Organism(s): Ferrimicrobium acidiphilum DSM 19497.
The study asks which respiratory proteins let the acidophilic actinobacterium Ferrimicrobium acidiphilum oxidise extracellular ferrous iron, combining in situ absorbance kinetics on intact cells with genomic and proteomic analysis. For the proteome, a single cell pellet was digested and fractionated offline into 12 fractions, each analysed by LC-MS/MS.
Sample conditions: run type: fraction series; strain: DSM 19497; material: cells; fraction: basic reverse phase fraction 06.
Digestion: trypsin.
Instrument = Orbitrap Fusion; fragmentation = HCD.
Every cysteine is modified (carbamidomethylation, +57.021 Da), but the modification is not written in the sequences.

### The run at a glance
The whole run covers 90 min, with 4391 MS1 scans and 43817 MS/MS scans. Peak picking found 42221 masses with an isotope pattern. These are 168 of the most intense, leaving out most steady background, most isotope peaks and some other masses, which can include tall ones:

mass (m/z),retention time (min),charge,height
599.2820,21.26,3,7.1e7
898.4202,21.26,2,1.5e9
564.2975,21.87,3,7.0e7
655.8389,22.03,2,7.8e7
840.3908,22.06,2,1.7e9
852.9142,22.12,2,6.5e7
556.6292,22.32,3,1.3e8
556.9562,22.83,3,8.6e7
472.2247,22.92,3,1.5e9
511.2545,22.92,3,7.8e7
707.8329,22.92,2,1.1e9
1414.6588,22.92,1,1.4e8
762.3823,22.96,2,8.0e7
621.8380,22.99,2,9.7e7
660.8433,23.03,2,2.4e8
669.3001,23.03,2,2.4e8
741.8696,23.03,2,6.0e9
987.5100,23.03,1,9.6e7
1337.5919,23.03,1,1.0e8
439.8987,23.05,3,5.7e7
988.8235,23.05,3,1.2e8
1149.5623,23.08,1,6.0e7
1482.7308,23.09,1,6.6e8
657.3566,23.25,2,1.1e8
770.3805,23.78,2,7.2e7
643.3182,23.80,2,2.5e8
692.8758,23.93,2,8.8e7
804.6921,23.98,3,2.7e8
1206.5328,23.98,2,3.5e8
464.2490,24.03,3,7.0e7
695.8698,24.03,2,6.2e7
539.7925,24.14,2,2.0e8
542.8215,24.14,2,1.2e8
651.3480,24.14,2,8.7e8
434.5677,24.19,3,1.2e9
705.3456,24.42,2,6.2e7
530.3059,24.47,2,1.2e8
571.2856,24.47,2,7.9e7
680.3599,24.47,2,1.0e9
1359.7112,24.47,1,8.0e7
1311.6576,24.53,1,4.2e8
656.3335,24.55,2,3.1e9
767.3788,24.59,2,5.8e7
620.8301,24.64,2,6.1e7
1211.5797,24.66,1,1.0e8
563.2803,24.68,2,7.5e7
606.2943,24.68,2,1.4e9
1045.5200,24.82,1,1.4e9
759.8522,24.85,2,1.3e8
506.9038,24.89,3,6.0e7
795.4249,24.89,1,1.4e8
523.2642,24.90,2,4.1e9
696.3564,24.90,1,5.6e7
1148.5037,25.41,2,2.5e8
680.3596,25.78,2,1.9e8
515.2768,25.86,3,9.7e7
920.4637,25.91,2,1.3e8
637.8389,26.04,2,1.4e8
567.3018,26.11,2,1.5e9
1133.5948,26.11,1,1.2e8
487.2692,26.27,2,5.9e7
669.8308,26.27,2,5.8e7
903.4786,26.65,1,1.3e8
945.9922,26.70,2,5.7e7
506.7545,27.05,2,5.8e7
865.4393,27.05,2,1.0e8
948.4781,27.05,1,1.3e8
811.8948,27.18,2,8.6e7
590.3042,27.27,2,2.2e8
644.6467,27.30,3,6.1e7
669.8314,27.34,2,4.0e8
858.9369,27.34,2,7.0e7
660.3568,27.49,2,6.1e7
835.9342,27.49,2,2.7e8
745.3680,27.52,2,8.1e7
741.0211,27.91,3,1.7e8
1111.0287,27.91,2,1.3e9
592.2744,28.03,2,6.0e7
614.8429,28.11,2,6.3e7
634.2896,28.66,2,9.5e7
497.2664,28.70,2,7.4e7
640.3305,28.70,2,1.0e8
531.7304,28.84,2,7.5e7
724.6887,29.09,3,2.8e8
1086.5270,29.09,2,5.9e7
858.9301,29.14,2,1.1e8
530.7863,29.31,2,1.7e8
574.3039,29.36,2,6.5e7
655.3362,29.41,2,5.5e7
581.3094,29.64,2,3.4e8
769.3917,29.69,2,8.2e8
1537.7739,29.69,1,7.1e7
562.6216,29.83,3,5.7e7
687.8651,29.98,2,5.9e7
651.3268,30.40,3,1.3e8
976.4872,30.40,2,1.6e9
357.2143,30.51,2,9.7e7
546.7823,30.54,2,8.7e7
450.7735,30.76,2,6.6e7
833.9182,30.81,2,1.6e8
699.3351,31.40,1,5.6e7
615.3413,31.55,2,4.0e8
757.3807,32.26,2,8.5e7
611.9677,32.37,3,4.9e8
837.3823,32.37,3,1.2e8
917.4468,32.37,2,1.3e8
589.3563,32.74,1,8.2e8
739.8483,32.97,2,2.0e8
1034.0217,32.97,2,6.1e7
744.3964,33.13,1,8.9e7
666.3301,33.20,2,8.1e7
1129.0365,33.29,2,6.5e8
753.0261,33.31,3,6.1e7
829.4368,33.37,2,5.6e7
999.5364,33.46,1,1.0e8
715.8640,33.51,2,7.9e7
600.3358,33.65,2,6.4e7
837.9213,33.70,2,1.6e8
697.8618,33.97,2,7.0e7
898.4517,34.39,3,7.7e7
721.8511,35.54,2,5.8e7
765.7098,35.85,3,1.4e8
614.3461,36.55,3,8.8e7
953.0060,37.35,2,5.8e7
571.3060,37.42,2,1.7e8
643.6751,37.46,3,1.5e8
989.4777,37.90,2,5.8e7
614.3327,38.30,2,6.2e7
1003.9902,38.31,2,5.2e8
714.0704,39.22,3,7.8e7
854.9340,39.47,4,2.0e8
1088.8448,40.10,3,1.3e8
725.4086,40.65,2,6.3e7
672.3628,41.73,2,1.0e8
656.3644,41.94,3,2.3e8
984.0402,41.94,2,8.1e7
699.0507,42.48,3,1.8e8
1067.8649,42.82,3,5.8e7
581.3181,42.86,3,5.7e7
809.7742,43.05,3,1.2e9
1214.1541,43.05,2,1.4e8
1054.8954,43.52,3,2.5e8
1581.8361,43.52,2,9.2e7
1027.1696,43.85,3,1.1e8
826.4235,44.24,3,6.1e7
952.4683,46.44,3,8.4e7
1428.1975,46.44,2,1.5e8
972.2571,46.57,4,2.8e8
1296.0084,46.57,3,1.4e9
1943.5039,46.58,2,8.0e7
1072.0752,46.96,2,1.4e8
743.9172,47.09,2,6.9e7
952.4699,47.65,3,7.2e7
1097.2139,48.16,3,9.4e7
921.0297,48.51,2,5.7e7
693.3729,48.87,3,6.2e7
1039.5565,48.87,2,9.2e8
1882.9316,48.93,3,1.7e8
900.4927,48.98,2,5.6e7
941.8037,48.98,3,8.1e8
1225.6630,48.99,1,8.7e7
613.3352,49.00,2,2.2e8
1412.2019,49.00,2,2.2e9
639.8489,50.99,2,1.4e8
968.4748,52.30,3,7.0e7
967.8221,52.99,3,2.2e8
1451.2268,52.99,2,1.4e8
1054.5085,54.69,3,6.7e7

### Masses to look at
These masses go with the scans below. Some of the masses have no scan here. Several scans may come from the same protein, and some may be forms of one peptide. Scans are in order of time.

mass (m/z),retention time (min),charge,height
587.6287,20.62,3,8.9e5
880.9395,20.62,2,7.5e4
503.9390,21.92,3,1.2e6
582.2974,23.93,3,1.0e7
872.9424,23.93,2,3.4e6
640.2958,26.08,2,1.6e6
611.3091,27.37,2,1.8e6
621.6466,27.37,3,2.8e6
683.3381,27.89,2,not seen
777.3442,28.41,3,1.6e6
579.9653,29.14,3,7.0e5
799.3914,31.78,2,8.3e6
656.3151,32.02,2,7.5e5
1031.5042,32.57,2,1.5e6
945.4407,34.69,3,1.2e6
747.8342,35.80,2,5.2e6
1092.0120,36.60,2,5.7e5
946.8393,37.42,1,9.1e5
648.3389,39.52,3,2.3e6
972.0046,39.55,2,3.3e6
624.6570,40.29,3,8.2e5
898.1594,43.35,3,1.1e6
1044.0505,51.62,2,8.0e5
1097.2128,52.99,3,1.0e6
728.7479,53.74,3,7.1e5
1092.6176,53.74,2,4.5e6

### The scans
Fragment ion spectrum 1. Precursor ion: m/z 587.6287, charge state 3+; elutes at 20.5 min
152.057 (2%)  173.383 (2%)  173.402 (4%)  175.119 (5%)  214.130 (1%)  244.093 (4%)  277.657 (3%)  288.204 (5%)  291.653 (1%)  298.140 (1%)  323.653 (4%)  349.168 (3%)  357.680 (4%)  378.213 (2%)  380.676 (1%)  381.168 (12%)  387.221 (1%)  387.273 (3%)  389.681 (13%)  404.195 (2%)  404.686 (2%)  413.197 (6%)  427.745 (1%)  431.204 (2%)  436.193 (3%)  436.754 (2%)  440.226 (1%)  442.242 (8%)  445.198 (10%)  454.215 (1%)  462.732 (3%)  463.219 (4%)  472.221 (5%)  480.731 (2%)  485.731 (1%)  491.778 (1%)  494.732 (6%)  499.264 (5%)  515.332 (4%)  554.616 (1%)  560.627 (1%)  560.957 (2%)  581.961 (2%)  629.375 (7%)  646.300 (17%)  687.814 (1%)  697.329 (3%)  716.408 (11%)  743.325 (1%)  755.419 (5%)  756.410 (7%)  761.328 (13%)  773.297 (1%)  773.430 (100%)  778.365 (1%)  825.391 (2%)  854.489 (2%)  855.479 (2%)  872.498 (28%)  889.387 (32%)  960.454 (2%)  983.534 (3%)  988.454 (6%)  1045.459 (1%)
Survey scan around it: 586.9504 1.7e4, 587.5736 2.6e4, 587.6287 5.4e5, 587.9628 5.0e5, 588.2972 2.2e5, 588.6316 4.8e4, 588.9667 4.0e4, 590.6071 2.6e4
Best hit: GRVEGM(ox)DQVGSNQVIR (near certain)
Source protein: Elongation factor G (fusA2, A0A0D8FXL9)
Peaks accounted for: y7 773.430, b8 889.387, y8 872.498, b6 646.300, b7 761.328, b7^2 381.168, y6 716.408, b8^2 445.198, b4 442.242, y5 629.375, b9 988.454, b9^2 494.732, y2 288.204, y7-H2O 755.419, b5 499.264, y1 175.119, b6^2 323.653, y4 515.332, int. DQ 244.093, y3 387.273, b7-CH4SO 697.329, b8-H2O^2 436.193, y9-NH3 983.534, y8^2 436.754, b8-CH4SO 825.391, y8-H2O 854.489, p-NH3^3 581.961, y8-NH3 855.479, y7-H2O^2 378.213, a9 960.454, b2 214.130, y7^2 387.221, b9-H2O^2 485.731, b13^2 687.814, y8-H2O^2 427.745, y9-H2O^2 491.778

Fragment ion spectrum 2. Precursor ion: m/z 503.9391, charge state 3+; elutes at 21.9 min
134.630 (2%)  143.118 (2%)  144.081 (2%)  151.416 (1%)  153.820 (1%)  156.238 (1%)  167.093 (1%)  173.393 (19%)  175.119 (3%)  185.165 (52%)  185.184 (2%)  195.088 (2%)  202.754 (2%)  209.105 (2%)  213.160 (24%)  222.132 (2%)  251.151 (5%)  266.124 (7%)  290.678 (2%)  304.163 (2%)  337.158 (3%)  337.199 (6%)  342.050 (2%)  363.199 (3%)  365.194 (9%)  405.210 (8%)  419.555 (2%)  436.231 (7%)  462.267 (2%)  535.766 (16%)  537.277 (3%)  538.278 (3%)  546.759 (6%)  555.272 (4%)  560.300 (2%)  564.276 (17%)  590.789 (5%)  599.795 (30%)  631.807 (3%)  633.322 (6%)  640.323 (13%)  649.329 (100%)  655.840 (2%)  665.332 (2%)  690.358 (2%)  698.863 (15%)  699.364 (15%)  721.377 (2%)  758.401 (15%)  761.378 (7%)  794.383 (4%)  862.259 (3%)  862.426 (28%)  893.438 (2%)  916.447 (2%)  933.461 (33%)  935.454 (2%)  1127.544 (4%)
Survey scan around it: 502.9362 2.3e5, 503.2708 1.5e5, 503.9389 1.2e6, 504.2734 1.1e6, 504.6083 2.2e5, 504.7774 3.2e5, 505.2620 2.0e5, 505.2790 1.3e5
Best hit: LVVAGHATQEVTER (near certain)
Source protein: Salicylate biosynthesis isochorismate synthase (pchA, A0A0D8FUA3)
Peaks accounted for: y12^2 649.329, a2 185.165, y8 933.461, y11^2 599.795, y7 862.426, b2 213.160, y10^2 564.276, y9^2 535.766, y13^2 13C 699.364, y13^2 698.863, y12-H2O^2 640.323, int. VAGH 365.194, y3 405.210, y6 761.378, int. AGH 266.124, y5 633.322, y11-H2O^2 590.789, y10 1127.544, y10-H2O^2 555.272, y1 175.119, int. HA 209.105, y2 304.163, int. GH 195.088, int. GH-CO 167.093

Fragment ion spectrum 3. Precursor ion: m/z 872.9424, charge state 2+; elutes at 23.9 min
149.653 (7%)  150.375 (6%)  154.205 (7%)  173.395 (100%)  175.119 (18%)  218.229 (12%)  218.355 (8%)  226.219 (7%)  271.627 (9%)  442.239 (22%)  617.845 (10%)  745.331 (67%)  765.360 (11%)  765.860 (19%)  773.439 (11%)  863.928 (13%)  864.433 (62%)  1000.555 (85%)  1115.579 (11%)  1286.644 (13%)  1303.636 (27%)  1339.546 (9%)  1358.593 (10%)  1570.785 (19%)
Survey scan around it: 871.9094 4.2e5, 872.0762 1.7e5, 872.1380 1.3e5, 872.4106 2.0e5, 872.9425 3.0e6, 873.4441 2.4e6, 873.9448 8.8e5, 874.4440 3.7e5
Relative to scan 1, this peptide measures about 15.99 Da lighter. The peaks in common include that scan's b4, y1 and y7. Shifted by that mass: scan 1's b7 to 745.331.
Best hit: GRVEGMDQVGSNQVIR (very likely)
Source protein: Elongation factor G (fusA2, A0A0D8FXL9)
Peaks accounted for: y9 1000.555, b7 745.331, p-NH3^2 864.433, y12 1303.636, b4 442.239, b15 1570.785, y1 175.119, p-H2O^2 863.928, y7 773.439, y10 1115.579, b13 1358.593

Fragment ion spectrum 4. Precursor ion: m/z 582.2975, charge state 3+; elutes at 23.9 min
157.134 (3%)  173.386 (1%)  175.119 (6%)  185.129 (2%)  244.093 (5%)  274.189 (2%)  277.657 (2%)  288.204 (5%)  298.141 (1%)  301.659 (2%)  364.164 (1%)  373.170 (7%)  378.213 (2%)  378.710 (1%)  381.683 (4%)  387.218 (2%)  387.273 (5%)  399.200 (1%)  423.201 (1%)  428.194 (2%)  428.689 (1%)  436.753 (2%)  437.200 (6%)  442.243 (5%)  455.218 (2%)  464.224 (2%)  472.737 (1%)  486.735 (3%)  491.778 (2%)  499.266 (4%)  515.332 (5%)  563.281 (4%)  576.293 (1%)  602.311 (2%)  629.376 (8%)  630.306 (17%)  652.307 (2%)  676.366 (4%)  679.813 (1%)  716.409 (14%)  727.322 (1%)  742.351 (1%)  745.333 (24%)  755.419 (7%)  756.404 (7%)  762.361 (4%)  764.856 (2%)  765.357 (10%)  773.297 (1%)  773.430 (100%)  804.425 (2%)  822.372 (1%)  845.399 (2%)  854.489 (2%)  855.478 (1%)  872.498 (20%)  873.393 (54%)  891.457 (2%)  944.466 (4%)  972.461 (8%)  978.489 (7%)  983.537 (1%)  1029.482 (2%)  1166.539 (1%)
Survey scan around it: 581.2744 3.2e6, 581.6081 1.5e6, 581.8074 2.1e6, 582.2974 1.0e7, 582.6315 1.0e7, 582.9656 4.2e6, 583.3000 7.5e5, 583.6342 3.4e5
The same neutral mass as scan 3, in a different charge state and at about the same time. The peaks in common include that scan's b4, b7, y1 and y7.
Best hit: GRVEGMDQVGSNQVIR (near certain)
Source protein: Elongation factor G (fusA2, A0A0D8FXL9)
Peaks accounted for: y7 773.430, b8 873.393, b7 745.333, y8 872.498, b6 630.306, y6 716.409, b9 972.461, y5 629.376, y7-NH3 756.404, y7-H2O 755.419, b7^2 373.170, y1 175.119, b8^2 437.200, y2 288.204, b4 442.243, int. DQ 244.093, y4 515.332, y3 387.273, b5 499.266, a9 944.466, b9^2 486.735, y9-H2O^2 491.778, b10 1029.482, y8^2 436.753, y7-H2O^2 378.213, a6 602.311, y8-H2O 854.489, b8-H2O^2 428.194, a8 845.399, y7^2 387.218, y7-NH3^2 378.710, b13^2 679.813, y9-NH3 983.537, y8-NH3 855.478, b8-NH3^2 428.689, b7-H2O 727.322, p-H2O^3 576.293, b7-H2O^2 364.164

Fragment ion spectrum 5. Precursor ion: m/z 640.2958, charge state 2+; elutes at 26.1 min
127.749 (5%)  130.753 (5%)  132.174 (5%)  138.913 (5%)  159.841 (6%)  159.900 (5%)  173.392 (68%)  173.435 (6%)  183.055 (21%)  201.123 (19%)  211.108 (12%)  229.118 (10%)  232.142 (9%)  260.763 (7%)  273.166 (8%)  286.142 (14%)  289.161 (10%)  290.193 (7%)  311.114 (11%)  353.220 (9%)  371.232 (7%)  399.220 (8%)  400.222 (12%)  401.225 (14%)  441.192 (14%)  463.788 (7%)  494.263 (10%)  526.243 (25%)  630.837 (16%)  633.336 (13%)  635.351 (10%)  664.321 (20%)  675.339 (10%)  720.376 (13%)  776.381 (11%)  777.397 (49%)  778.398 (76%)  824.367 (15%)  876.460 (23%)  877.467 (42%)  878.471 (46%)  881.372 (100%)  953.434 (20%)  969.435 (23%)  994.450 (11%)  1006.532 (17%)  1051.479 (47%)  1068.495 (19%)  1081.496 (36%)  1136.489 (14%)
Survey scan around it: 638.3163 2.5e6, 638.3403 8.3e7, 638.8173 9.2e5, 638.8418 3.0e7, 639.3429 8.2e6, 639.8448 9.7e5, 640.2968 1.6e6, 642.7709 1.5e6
Best hit: EVGLGCNNFGGR (near certain)
Source protein: L-glyceraldehyde 3-phosphate reductase (gpr2, A0A0D8FTV8)
Peaks accounted for: y8 881.372, y10 1051.479, y10^2 526.243, y6 664.321, a2 201.123, b3 286.142, y8^2 441.192, b2-H2O 211.108, y9 994.450, b2 229.118, y3 289.161, y2 232.142, b4 399.220, a4 371.232

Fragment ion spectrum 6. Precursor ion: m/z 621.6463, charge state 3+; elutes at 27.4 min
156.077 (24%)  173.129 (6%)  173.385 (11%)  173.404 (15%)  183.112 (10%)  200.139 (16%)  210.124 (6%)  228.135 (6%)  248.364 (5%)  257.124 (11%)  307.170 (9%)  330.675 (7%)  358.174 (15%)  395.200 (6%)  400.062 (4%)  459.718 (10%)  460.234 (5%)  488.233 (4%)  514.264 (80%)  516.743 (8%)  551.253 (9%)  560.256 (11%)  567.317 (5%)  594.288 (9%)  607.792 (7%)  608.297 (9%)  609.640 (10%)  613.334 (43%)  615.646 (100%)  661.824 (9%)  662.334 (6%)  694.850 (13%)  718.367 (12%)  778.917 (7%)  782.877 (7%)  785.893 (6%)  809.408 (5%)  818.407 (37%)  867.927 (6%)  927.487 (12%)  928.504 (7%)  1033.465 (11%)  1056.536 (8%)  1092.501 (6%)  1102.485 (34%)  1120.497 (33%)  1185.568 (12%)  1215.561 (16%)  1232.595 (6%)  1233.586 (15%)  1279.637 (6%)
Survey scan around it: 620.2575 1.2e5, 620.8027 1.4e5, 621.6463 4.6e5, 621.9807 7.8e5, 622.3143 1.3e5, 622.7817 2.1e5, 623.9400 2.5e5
Best hit: QVAELHEEGGSLVGVTTH (near certain)
Source protein: Thioredoxin reductase (trxB, A0A0D8FW26)
Peaks accounted for: p-H2O^3 615.646, y5 514.264, y6 613.334, y16^2 818.407, b11-NH3 1120.497, y1 156.077, a2 200.139, y3 358.174, b12-NH3 1233.586, b14-H2O^2 694.850, y10 927.487, y14^2 718.367, y12 1185.568, y2 257.124, b10-NH3 1033.465, b11-H2O^2 560.256, b8-H2O^2 459.718, y13^2 661.824, y6^2 307.170, y11 1056.536, b10-H2O^2 516.743, y15^2 782.877, b6-H2O^2 330.675, b7-H2O^2 395.200, y17^2 867.927, b12-H2O 1232.595, b2-H2O 210.124, b2 228.135, y16-H2O^2 809.408, b9-H2O^2 488.233

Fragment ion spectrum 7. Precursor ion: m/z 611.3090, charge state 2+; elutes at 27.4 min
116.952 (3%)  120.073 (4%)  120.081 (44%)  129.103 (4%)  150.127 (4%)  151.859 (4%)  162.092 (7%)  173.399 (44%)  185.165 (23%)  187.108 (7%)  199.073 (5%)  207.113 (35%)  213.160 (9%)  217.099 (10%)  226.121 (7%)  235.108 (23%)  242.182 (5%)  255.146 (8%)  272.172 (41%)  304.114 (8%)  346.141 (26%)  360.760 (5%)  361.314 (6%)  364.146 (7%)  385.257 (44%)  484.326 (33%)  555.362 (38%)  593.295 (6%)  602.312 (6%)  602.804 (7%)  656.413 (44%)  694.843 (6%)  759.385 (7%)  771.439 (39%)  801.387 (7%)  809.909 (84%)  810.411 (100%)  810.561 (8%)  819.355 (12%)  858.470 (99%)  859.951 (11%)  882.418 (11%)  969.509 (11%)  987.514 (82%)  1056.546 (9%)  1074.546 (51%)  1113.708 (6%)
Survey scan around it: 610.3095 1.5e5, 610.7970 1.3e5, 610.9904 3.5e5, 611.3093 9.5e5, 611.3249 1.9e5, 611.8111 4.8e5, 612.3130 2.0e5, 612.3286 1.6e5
Best hit: FSQ(deam)SDTAVIPR (near certain)
Source protein: Carbon monoxide dehydrogenase large chain (cutL4, A0A0D8FQ56)
Peaks accounted for: y8 858.470, y9 987.514, y10 1074.546, imm. F 120.081, y3 385.257, y6 656.413, y2 272.172, y7 771.439, y5 555.362, a2 207.113, y4 484.326, b3-H2O 346.141, int. VI-CO 185.165, b2 235.108, b8-H2O 819.355, y9-H2O 969.509, b2-H2O 217.099, int. VI 213.160, int. SQ(deam)S 304.114, y2-NH3 255.146, p-NH3^2 602.804

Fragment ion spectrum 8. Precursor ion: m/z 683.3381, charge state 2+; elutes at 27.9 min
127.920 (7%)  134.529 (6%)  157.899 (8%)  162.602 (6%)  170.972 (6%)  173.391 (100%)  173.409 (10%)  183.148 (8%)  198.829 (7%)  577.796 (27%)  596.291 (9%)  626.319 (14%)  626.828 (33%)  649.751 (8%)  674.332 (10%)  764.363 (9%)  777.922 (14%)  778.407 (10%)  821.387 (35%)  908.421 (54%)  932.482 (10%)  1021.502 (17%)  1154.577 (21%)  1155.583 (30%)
Best hit: VGTSLSGSEMLER (very likely)
Source protein: Elongation factor G (fusA2, A0A0D8FXL9)
Peaks accounted for: y8 908.421, y7 821.387, y9 1021.502, p-H2O^2 674.332, y11-H2O^2 596.291, y6 764.363

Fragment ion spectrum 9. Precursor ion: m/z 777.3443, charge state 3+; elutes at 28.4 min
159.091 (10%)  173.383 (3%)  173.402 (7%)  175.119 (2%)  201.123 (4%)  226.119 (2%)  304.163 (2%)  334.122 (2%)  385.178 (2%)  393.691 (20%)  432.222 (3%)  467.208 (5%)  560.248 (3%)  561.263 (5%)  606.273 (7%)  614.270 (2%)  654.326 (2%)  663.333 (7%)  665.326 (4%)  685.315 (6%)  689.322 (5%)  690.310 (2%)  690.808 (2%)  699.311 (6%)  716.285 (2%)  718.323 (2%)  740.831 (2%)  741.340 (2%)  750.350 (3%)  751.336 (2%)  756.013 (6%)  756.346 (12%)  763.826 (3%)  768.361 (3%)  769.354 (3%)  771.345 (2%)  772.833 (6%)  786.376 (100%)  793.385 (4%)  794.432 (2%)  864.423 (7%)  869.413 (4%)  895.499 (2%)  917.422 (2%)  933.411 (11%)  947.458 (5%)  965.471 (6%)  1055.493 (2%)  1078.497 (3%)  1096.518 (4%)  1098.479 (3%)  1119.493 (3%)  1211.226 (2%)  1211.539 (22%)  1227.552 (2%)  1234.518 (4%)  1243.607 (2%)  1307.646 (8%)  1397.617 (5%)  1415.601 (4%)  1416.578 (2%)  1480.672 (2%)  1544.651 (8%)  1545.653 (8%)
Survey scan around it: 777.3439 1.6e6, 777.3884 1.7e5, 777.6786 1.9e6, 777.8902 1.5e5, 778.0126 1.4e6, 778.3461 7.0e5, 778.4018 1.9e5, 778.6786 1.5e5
Best hit: IGEVHEGAATMDWM(ox)PQEQER (near certain)
Source protein: Elongation factor G (fusA2, A0A0D8FXL9)
Peaks accounted for: y6 786.376, b12 1211.539, y6^2 393.691, p-CH4SO^3 13C 756.346, y7 933.411, imm. W 159.091, b14 13C 1545.653, b14 1544.651, b9 864.423, b12^2 606.273, b10 965.471, b13^2 699.311, p-CH4SO^3 756.013, b14^2 772.833, y4 561.263, b10-H2O 947.458, y7^2 467.208, b13 1397.617, y5 689.322, y9 1234.518, b11 1096.518, b6 665.326, y7-CH4SO 869.413, b8 793.385, y6-NH3 769.354, y8 1119.493, b14-H2O^2 763.826, y8^2 560.248, b11-H2O 1078.497, y6-H2O 768.361, y3 432.222, int. PQ 226.119, int. WM(ox) 334.122, p-H2O^3 771.345, y8-CH4SO 1055.493, b13-H2O^2 13C 690.808, y2 304.163, b13-H2O^2 690.310, y6-NH3^2 385.178, y1 175.119

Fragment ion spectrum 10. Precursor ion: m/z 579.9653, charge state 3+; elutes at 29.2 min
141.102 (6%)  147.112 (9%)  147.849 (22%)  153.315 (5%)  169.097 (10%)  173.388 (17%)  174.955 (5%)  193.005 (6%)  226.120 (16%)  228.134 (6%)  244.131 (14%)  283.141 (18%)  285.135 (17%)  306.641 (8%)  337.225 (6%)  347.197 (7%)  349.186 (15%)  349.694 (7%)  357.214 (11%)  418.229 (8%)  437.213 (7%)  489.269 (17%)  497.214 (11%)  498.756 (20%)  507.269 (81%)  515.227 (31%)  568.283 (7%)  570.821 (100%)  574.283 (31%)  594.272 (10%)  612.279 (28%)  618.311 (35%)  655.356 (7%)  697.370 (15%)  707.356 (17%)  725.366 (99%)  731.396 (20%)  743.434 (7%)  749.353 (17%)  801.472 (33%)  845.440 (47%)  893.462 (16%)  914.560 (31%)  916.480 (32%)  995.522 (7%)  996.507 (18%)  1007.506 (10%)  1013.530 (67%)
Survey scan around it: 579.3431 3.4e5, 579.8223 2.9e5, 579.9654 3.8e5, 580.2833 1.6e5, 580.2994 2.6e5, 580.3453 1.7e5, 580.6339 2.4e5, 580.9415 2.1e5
Best hit: FHTEPIPANLEAAAEK (near certain)
Source protein: Elongation factor G (fusA2, A0A0D8FXL9)
Peaks accounted for: b6 725.366, y10^2 507.269, y10 1013.530, y8 845.440, y6 618.311, y9 916.480, p-NH3^3 574.283, b4 515.227, b5 612.279, y7 731.396, y10-NH3^2 498.756, int. PAN 283.141, y10-NH3 996.507, y5 489.269, b6-H2O 707.356, b2 285.135, b8 893.462, a6 697.370, b4-H2O 497.214, int. PA 169.097, b9 1007.506, b5-H2O 594.272, y1 147.112, b5^2 306.641, y4 418.229, y10-H2O 995.522, y3 347.197, int. PA-CO 141.102, int. NL 228.134

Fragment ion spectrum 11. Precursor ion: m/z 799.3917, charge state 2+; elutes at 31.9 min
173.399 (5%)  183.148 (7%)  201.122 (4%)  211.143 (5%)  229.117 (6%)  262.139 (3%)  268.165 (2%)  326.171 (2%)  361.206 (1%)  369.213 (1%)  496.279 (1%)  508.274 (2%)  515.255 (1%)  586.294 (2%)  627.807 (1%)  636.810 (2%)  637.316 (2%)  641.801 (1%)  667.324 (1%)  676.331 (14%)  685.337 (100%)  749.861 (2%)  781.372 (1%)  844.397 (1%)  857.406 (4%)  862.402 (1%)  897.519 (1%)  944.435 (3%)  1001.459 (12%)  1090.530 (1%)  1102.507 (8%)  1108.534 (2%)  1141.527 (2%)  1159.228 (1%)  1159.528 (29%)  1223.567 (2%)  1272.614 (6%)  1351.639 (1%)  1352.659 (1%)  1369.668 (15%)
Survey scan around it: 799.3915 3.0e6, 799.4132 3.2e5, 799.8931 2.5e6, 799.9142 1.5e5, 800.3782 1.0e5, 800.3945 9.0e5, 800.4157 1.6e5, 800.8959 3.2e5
Best hit: VEPLGTGSGYEFVDK (near certain)
Source protein: Elongation factor G (fusA2, A0A0D8FXL9)
Peaks accounted for: y13^2 685.337, y11 1159.528, y13 1369.668, y13-H2O^2 676.331, y9 1001.459, y10 1102.507, int. PL-CO 183.148, y12 1272.614, b2 229.117, int. PL 211.143, a2 201.122, y7 857.406, y8 944.435, y2 262.139, y11-H2O 1141.527, b3 326.171, y4 508.274, y5 637.316, int. PLG 268.165, y14^2 749.861, y12^2 636.810, y12-H2O^2 627.807, y13-H2O 1351.639, int. PLGT 369.213, b5 496.279, y3 361.206

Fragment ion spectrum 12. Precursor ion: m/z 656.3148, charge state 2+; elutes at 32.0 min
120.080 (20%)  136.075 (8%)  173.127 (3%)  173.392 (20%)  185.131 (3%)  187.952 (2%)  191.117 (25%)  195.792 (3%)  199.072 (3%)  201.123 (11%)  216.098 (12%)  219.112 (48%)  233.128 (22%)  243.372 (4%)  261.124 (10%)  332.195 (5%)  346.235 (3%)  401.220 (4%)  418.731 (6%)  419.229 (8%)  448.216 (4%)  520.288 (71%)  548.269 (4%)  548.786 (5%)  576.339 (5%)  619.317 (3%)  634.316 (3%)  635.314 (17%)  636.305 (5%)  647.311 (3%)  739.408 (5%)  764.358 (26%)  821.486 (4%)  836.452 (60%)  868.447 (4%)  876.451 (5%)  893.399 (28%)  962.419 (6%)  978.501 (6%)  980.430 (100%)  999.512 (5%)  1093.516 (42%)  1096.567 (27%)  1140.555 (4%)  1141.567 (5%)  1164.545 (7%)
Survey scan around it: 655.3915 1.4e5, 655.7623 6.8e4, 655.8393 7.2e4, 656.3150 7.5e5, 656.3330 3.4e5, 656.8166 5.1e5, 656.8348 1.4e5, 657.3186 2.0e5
Best hit: FALSEEDPTFR (near certain)
Source protein: Elongation factor G (fusA2, A0A0D8FXL9)
Peaks accounted for: y8 980.430, y4 520.288, b2 219.112, y9 1093.516, y7 893.399, y6 764.358, a2 191.117, imm. F 120.080, y5 635.314, int. LS 201.123, b4 419.229, y10 1164.545, y8-H2O 962.419, b3 332.195, b5 548.269, b4-H2O 401.220, int. LS-CO 173.127, p-H2O^2 647.311

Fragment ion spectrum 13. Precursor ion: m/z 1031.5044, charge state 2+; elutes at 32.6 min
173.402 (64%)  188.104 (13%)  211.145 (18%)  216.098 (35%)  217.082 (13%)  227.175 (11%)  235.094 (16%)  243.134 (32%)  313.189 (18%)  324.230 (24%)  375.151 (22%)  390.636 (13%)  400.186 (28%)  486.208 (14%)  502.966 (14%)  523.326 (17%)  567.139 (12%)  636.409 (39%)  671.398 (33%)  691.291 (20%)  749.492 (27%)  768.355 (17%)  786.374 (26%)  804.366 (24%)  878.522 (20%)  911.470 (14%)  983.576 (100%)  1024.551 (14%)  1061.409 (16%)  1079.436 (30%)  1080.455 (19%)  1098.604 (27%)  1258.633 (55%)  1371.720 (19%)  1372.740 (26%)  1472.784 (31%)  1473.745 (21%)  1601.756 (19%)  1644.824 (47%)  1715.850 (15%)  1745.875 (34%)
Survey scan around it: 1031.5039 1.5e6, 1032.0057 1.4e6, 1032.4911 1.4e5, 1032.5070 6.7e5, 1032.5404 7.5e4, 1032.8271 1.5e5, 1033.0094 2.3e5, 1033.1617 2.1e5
Best hit: NTTTGDTLCDPSKPIILES (near certain)
Source protein: Elongation factor G (fusA2, A0A0D8FXL9)
Peaks accounted for: y9 983.576, y11 1258.633, y15 1644.824, int. PSKPII 636.409, b2 216.098, y16 1745.875, y6 671.398, int. LE 243.134, y13 1472.784, b10 1079.436, b4-H2O 400.186, y10 1098.604, b8-H2O 786.374, b8 804.366, int. PII 324.230, int. TTGD 375.151, b7 691.291, b15 1601.756, y12 1371.720, int. PSK 313.189, int. PI 211.145, int. PSKPI 523.326, y2 235.094, b10-H2O 1061.409, y2-H2O 217.082, a2 188.104, int. II 227.175

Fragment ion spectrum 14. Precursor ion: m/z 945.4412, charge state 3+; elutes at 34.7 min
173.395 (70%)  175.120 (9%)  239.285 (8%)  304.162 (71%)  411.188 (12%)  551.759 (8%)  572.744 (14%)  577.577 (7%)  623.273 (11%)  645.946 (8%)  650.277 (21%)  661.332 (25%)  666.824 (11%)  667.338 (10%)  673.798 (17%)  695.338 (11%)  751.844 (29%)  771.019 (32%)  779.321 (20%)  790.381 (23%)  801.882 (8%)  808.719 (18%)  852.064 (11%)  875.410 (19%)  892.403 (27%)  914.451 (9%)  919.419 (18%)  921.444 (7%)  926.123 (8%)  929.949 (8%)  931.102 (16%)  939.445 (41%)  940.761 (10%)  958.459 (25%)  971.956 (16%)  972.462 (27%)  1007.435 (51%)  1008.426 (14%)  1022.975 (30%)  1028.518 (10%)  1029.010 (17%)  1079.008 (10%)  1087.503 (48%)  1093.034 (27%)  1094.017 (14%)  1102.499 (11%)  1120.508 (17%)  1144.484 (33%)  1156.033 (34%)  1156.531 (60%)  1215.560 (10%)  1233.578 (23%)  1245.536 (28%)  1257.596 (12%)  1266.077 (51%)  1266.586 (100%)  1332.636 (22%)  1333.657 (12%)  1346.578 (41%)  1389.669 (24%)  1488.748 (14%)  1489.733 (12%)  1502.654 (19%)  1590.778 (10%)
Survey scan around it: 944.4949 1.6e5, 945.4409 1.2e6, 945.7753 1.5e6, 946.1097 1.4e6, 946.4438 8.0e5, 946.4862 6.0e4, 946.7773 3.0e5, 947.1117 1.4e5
Best hit: (pyro)-QVAELHEEGGSLVGVTTHDLESGSDER (near certain)
Source protein: Thioredoxin reductase (trxB, A0A0D8FW26)
Peaks accounted for: b25^2 13C 1266.586, y2 304.162, b23-NH3^2 1156.531, b25^2 1266.077, y9 1007.435, y21^2 1087.503, y12 1346.578, p-H2O^3 939.445, y22^2 1156.033, y10 1144.484, y20^2 1022.975, y14^2 751.844, y11 1245.536, b19^2 13C 972.462, y8 892.403, b21^2 1093.034, y19^2 958.459, b6 661.332, b14 1389.669, b12 1233.578, b7 790.381, b13 1332.636, y6 650.277, y7 779.321, y25^3 875.410, y14 1502.654, b8 919.419, b11 1120.508, y12^2 673.798, b19^2 971.956, y10^2 572.744, b15 1488.748, b4 411.188, y11^2 623.273, b11-H2O 1102.499, b13^2 666.824, b14^2 695.338, b12-H2O 1215.560, b20^2 1028.518, b18^2 914.451, y1 175.120, y18^2 929.949, y18-NH3^2 921.444

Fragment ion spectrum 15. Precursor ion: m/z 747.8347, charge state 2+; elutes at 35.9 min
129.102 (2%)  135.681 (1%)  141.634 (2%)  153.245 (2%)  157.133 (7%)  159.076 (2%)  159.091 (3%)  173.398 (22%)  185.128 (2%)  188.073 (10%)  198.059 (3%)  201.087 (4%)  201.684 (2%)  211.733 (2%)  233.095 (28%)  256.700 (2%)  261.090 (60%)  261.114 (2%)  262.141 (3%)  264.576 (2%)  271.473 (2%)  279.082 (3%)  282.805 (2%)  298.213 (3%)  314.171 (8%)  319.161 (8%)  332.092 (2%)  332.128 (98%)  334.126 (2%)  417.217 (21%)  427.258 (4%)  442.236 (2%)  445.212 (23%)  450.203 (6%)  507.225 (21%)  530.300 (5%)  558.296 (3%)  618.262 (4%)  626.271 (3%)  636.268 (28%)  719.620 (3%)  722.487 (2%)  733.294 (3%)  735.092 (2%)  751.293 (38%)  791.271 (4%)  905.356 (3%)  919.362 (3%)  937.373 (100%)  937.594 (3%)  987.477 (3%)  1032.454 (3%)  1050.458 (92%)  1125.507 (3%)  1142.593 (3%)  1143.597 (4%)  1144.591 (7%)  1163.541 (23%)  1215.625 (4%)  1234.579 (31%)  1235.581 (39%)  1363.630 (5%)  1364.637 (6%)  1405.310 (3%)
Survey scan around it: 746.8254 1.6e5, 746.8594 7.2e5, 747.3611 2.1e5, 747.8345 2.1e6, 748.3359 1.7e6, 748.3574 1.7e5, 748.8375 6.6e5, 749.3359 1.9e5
Best hit: MEAIIWDEGMGDK (near certain)
Source protein: Elongation factor G (fusA2, A0A0D8FXL9)
Peaks accounted for: y8 937.373, b3 332.128, y9 1050.458, b2 261.090, y11 13C 1235.581, y7 751.293, y11 1234.579, a2 233.095, y6 636.268, b4 445.212, y10 1163.541, a4 417.217, y5 507.225, y3 319.161, int. EAI 314.171, int. AI-CO 157.133, y12 13C 1364.637, y4 450.203, y12 1363.630, a5 530.300, y6-H2O 618.262, int. EA 201.087, int. EAII 427.258, y8-H2O 919.362, y9-H2O 1032.454, b5 558.296, int. AII 298.213, y2 262.141, imm. W 159.091, int. AI 185.128, y1-H2O 129.102

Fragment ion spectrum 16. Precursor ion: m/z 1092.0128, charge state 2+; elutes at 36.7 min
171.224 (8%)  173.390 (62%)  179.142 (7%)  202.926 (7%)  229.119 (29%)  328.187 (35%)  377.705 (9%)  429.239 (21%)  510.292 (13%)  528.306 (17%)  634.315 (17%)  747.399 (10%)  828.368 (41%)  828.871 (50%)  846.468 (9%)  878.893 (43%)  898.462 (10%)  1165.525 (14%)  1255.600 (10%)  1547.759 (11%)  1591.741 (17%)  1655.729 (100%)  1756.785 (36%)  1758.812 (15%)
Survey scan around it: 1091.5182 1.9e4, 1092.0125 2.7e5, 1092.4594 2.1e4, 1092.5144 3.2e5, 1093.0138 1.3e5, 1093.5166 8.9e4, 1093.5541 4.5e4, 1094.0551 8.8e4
Best hit: VEVVTPDDYM(ox)GDVIGDLSSR (very likely)
Source protein: Elongation factor G (fusA2, A0A0D8FXL9)
Peaks accounted for: y15 1655.729, y15^2 13C 828.871, y16^2 878.893, y15^2 828.368, y16 1756.785, b3 328.187, b2 229.119, int. EVVT 429.239, y6 634.315, y15-CH4SO 1591.741, b5 528.306, b10 1165.525, b5-H2O 510.292, y7 747.399, y8 846.468

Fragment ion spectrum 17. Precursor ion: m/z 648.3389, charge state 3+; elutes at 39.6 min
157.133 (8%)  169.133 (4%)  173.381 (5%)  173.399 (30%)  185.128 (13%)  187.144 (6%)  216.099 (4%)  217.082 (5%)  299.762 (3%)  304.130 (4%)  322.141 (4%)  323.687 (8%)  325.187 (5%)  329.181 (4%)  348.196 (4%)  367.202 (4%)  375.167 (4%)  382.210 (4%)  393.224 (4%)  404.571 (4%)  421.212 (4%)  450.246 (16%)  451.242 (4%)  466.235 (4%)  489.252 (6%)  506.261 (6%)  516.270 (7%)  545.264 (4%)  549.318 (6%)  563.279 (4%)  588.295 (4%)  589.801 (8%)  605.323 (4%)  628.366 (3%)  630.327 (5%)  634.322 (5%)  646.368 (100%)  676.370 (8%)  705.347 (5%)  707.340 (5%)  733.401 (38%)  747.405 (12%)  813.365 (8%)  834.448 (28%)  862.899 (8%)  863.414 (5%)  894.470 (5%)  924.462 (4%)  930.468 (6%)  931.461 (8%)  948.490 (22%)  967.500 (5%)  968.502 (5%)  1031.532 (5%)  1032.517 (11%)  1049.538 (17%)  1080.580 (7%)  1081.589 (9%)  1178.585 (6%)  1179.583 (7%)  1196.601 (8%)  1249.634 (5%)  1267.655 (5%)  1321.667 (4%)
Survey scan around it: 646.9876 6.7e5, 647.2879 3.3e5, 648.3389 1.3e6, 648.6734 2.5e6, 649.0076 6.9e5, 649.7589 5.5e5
Best hit: IAYSAVAAFTNTSPVGAFR (near certain)
Source protein: Carbon monoxide dehydrogenase large chain (cutL4, A0A0D8FQ56)
Peaks accounted for: y6 646.368, y7 733.401, y8 834.448, y9 948.490, y10 1049.538, y4 450.246, b2 185.128, b8 747.405, y10-NH3 1032.517, b7 676.370, y11-H2O^2 589.801, y11 1196.601, y6^2 323.687, a2 157.133, y9-NH3 931.461, y11-NH3 1179.583, y10-H2O^2 516.270, y5 549.318, y11-H2O 1178.585, b5 506.261, y9-H2O 930.468, y10-H2O 1031.532, int. PVGA 325.187, y12-H2O 1249.634, y12^2 634.322, b9 894.470, y12 1267.655, y9-NH3^2 466.235, y7^2 367.202, int. SAVA 329.181, y3 393.224, int. AYS 322.141, int. TN 216.099, int. AYS-H2O 304.130, int. YSAV 421.212, b6 605.323, b3 348.196, y13-NH3 1321.667

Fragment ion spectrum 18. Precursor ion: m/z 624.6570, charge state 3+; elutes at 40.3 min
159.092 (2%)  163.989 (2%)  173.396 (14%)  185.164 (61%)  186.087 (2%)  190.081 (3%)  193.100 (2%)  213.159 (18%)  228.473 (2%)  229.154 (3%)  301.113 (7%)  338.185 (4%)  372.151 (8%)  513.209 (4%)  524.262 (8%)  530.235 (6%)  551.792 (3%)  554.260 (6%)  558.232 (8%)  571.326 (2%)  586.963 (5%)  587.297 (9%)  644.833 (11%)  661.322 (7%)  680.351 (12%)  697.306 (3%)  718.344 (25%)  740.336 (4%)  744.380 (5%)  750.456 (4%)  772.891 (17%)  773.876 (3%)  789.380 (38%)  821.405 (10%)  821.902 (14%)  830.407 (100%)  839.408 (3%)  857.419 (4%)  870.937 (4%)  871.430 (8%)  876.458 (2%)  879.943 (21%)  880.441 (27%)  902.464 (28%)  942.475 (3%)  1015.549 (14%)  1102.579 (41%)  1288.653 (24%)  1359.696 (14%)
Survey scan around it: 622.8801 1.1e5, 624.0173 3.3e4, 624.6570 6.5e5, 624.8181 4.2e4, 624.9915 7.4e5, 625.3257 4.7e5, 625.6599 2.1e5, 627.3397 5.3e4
Best hit: IVN(deam)GQAWSLIAGHWYR (near certain)
Source protein: Uncharacterized protein (FEAC_12810, A0A0D8FV17)
Peaks accounted for: y14^2 830.407, a2 185.164, y9 1102.579, y6 789.380, y7 902.464, y15^2 13C 880.441, y5 718.344, y10 1288.653, y15^2 879.943, b2 213.159, y13^2 772.891, y14-NH3^2 821.902, y8 1015.549, y11 1359.696, y11^2 680.351, y10^2 644.833, y14-H2O^2 821.405, y15^3 13C 587.297, y15-NH3^2 871.430, y3 524.262, int. N(deam)GQA 372.151, int. N(deam)GQ 301.113, y4 661.322, y15^3 586.963, y12^2 744.380, b8 857.419, y2 338.185, y15-H2O^2 870.937, y9^2 551.792, b8-H2O 839.408, imm. W 159.092, int. GQ 186.087

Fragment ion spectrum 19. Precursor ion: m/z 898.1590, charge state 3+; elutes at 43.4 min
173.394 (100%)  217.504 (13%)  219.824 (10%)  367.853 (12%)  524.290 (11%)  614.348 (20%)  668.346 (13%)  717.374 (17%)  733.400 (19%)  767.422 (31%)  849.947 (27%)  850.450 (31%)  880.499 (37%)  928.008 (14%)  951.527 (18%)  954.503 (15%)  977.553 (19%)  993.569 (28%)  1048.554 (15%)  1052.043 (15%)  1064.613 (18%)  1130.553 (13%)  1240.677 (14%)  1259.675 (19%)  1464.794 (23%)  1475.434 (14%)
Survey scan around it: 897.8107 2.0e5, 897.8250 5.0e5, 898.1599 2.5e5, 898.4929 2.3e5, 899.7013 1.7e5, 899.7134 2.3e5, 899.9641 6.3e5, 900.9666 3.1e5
Best hit: VLLGEAAHYPLSGGVYALLVDQLHR with an M+1 precursor (very likely)
Source protein: Colanic acid/biofilm transcriptional regulator (FEAC_12430, A0A0D8FVD7)
Peaks accounted for: y7 880.499, b17^2 13C 850.450, y6 767.422, y8 993.569, b17^2 849.947, b15 1464.794, y10^2 614.348, y9 1064.613, b9 954.503, y5 668.346

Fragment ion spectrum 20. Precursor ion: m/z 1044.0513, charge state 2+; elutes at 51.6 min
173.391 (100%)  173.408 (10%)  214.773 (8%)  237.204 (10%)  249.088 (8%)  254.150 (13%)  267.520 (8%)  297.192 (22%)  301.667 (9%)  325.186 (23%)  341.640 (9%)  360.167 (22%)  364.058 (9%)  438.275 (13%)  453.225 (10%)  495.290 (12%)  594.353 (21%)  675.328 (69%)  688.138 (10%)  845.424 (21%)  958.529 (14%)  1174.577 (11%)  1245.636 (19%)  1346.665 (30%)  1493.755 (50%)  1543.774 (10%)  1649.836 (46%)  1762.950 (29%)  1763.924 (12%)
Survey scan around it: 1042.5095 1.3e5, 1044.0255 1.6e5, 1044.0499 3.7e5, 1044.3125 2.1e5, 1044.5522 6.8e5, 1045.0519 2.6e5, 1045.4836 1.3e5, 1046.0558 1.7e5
Best hit: APGVLGVFTAESLGLPAFHGF (near certain)
Source protein: Carbon monoxide dehydrogenase large chain (cutL4, A0A0D8FQ56)
Peaks accounted for: y6 675.328, y14 1493.755, y16 1649.836, y13 1346.665, y17 1762.950, b4 325.186, y3 360.167, a4 297.192, y8 845.424, b7 594.353, y12 1245.636, y9 958.529, b5 438.275, int. PGV 254.150, b6 495.290, y11 1174.577, int. PAFH 453.225

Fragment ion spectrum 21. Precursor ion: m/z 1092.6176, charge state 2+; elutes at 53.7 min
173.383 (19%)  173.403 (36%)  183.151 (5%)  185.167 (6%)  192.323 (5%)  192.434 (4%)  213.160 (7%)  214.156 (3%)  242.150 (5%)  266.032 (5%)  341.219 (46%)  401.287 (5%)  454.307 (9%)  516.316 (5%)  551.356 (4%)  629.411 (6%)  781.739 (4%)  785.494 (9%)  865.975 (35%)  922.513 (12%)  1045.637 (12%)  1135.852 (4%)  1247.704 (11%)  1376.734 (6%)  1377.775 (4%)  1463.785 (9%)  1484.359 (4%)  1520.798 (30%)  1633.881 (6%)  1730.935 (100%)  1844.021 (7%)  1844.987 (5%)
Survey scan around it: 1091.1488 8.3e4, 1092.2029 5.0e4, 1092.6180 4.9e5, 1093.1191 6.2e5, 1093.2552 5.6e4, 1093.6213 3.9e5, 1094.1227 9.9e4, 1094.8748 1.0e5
Best hit: VIQLPIGSESDFLGVIDLLR (near certain)
Source protein: Elongation factor G (fusA2, A0A0D8FXL9)
Peaks accounted for: y16 1730.935, b3 341.219, y16^2 865.975, y14 1520.798, y9 1045.637, y17^2 922.513, y11 1247.704, y13 1463.785, b4 454.307, y7 785.494, b2 213.160, y17 1844.021, a2 185.167, y12 1376.734, y15 1633.881, y3 401.287, int. IQ 242.150, y4 516.316, b5 551.356, int. IQ-CO 214.156

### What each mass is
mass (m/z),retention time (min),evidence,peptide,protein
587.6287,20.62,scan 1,GRVEGM(ox)DQVGSNQVIR,fusA2
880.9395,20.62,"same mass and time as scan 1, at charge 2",GRVEGM(ox)DQVGSNQVIR,fusA2
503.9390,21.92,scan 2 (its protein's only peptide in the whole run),LVVAGHATQEVTER,pchA (rests on one peptide)
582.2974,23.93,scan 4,GRVEGMDQVGSNQVIR,fusA2
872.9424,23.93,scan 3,GRVEGMDQVGSNQVIR,fusA2
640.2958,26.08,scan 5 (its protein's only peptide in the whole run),EVGLGCNNFGGR,gpr2 (rests on one peptide)
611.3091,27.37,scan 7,FSQ(deam)SDTAVIPR,cutL4
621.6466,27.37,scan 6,QVAELHEEGGSLVGVTTH,trxB
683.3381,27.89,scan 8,VGTSLSGSEMLER,fusA2
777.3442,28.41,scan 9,IGEVHEGAATMDWM(ox)PQEQER,fusA2
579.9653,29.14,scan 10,FHTEPIPANLEAAAEK,fusA2
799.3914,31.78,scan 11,VEPLGTGSGYEFVDK,fusA2
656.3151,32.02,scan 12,FALSEEDPTFR,fusA2
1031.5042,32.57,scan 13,NTTTGDTLCDPSKPIILES,fusA2
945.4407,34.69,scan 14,(pyro)-QVAELHEEGGSLVGVTTHDLESGSDER,trxB
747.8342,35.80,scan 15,MEAIIWDEGMGDK,fusA2
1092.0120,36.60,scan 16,VEVVTPDDYM(ox)GDVIGDLSSR,fusA2
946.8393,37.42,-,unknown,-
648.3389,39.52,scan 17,IAYSAVAAFTNTSPVGAFR,cutL4
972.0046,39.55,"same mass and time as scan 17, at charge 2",IAYSAVAAFTNTSPVGAFR,cutL4
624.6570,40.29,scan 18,IVN(deam)GQAWSLIAGHWYR,Uncharacterized protein (A0A0D8FV17)
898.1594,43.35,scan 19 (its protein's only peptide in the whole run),VLLGEAAHYPLSGGVYALLVDQLHR with an M+1 precursor,Colanic acid/biofilm transcriptional regulator (A0A0D8FVD7) (rests on one peptide)
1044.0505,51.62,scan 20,APGVLGVFTAESLGLPAFHGF,cutL4
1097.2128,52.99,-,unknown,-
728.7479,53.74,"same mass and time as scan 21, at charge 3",VIQLPIGSESDFLGVIDLLR,fusA2
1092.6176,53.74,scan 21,VIQLPIGSESDFLGVIDLLR,fusA2

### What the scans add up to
- Scans 1, 3, 4, 8, 9, 10, 11, 12, 13, 15, 16 and 21: 10 peptides of Elongation factor G (fusA2, A0A0D8FXL9). These scans cover residues 42-61, 163-211, 290-302, 383-401, 429-439, 515-529, 609-628 and 630-645 of its 695 residues.
- Scans 6 and 14: 2 peptides of Thioredoxin reductase (trxB, A0A0D8FW26). These scans cover residues 213-239 of its 321 residues.
- Scans 7, 17 and 20: 3 peptides of Carbon monoxide dehydrogenase large chain (cutL4, A0A0D8FQ56). These scans cover residues 60-80, 340-358 and 509-519 of its 792 residues.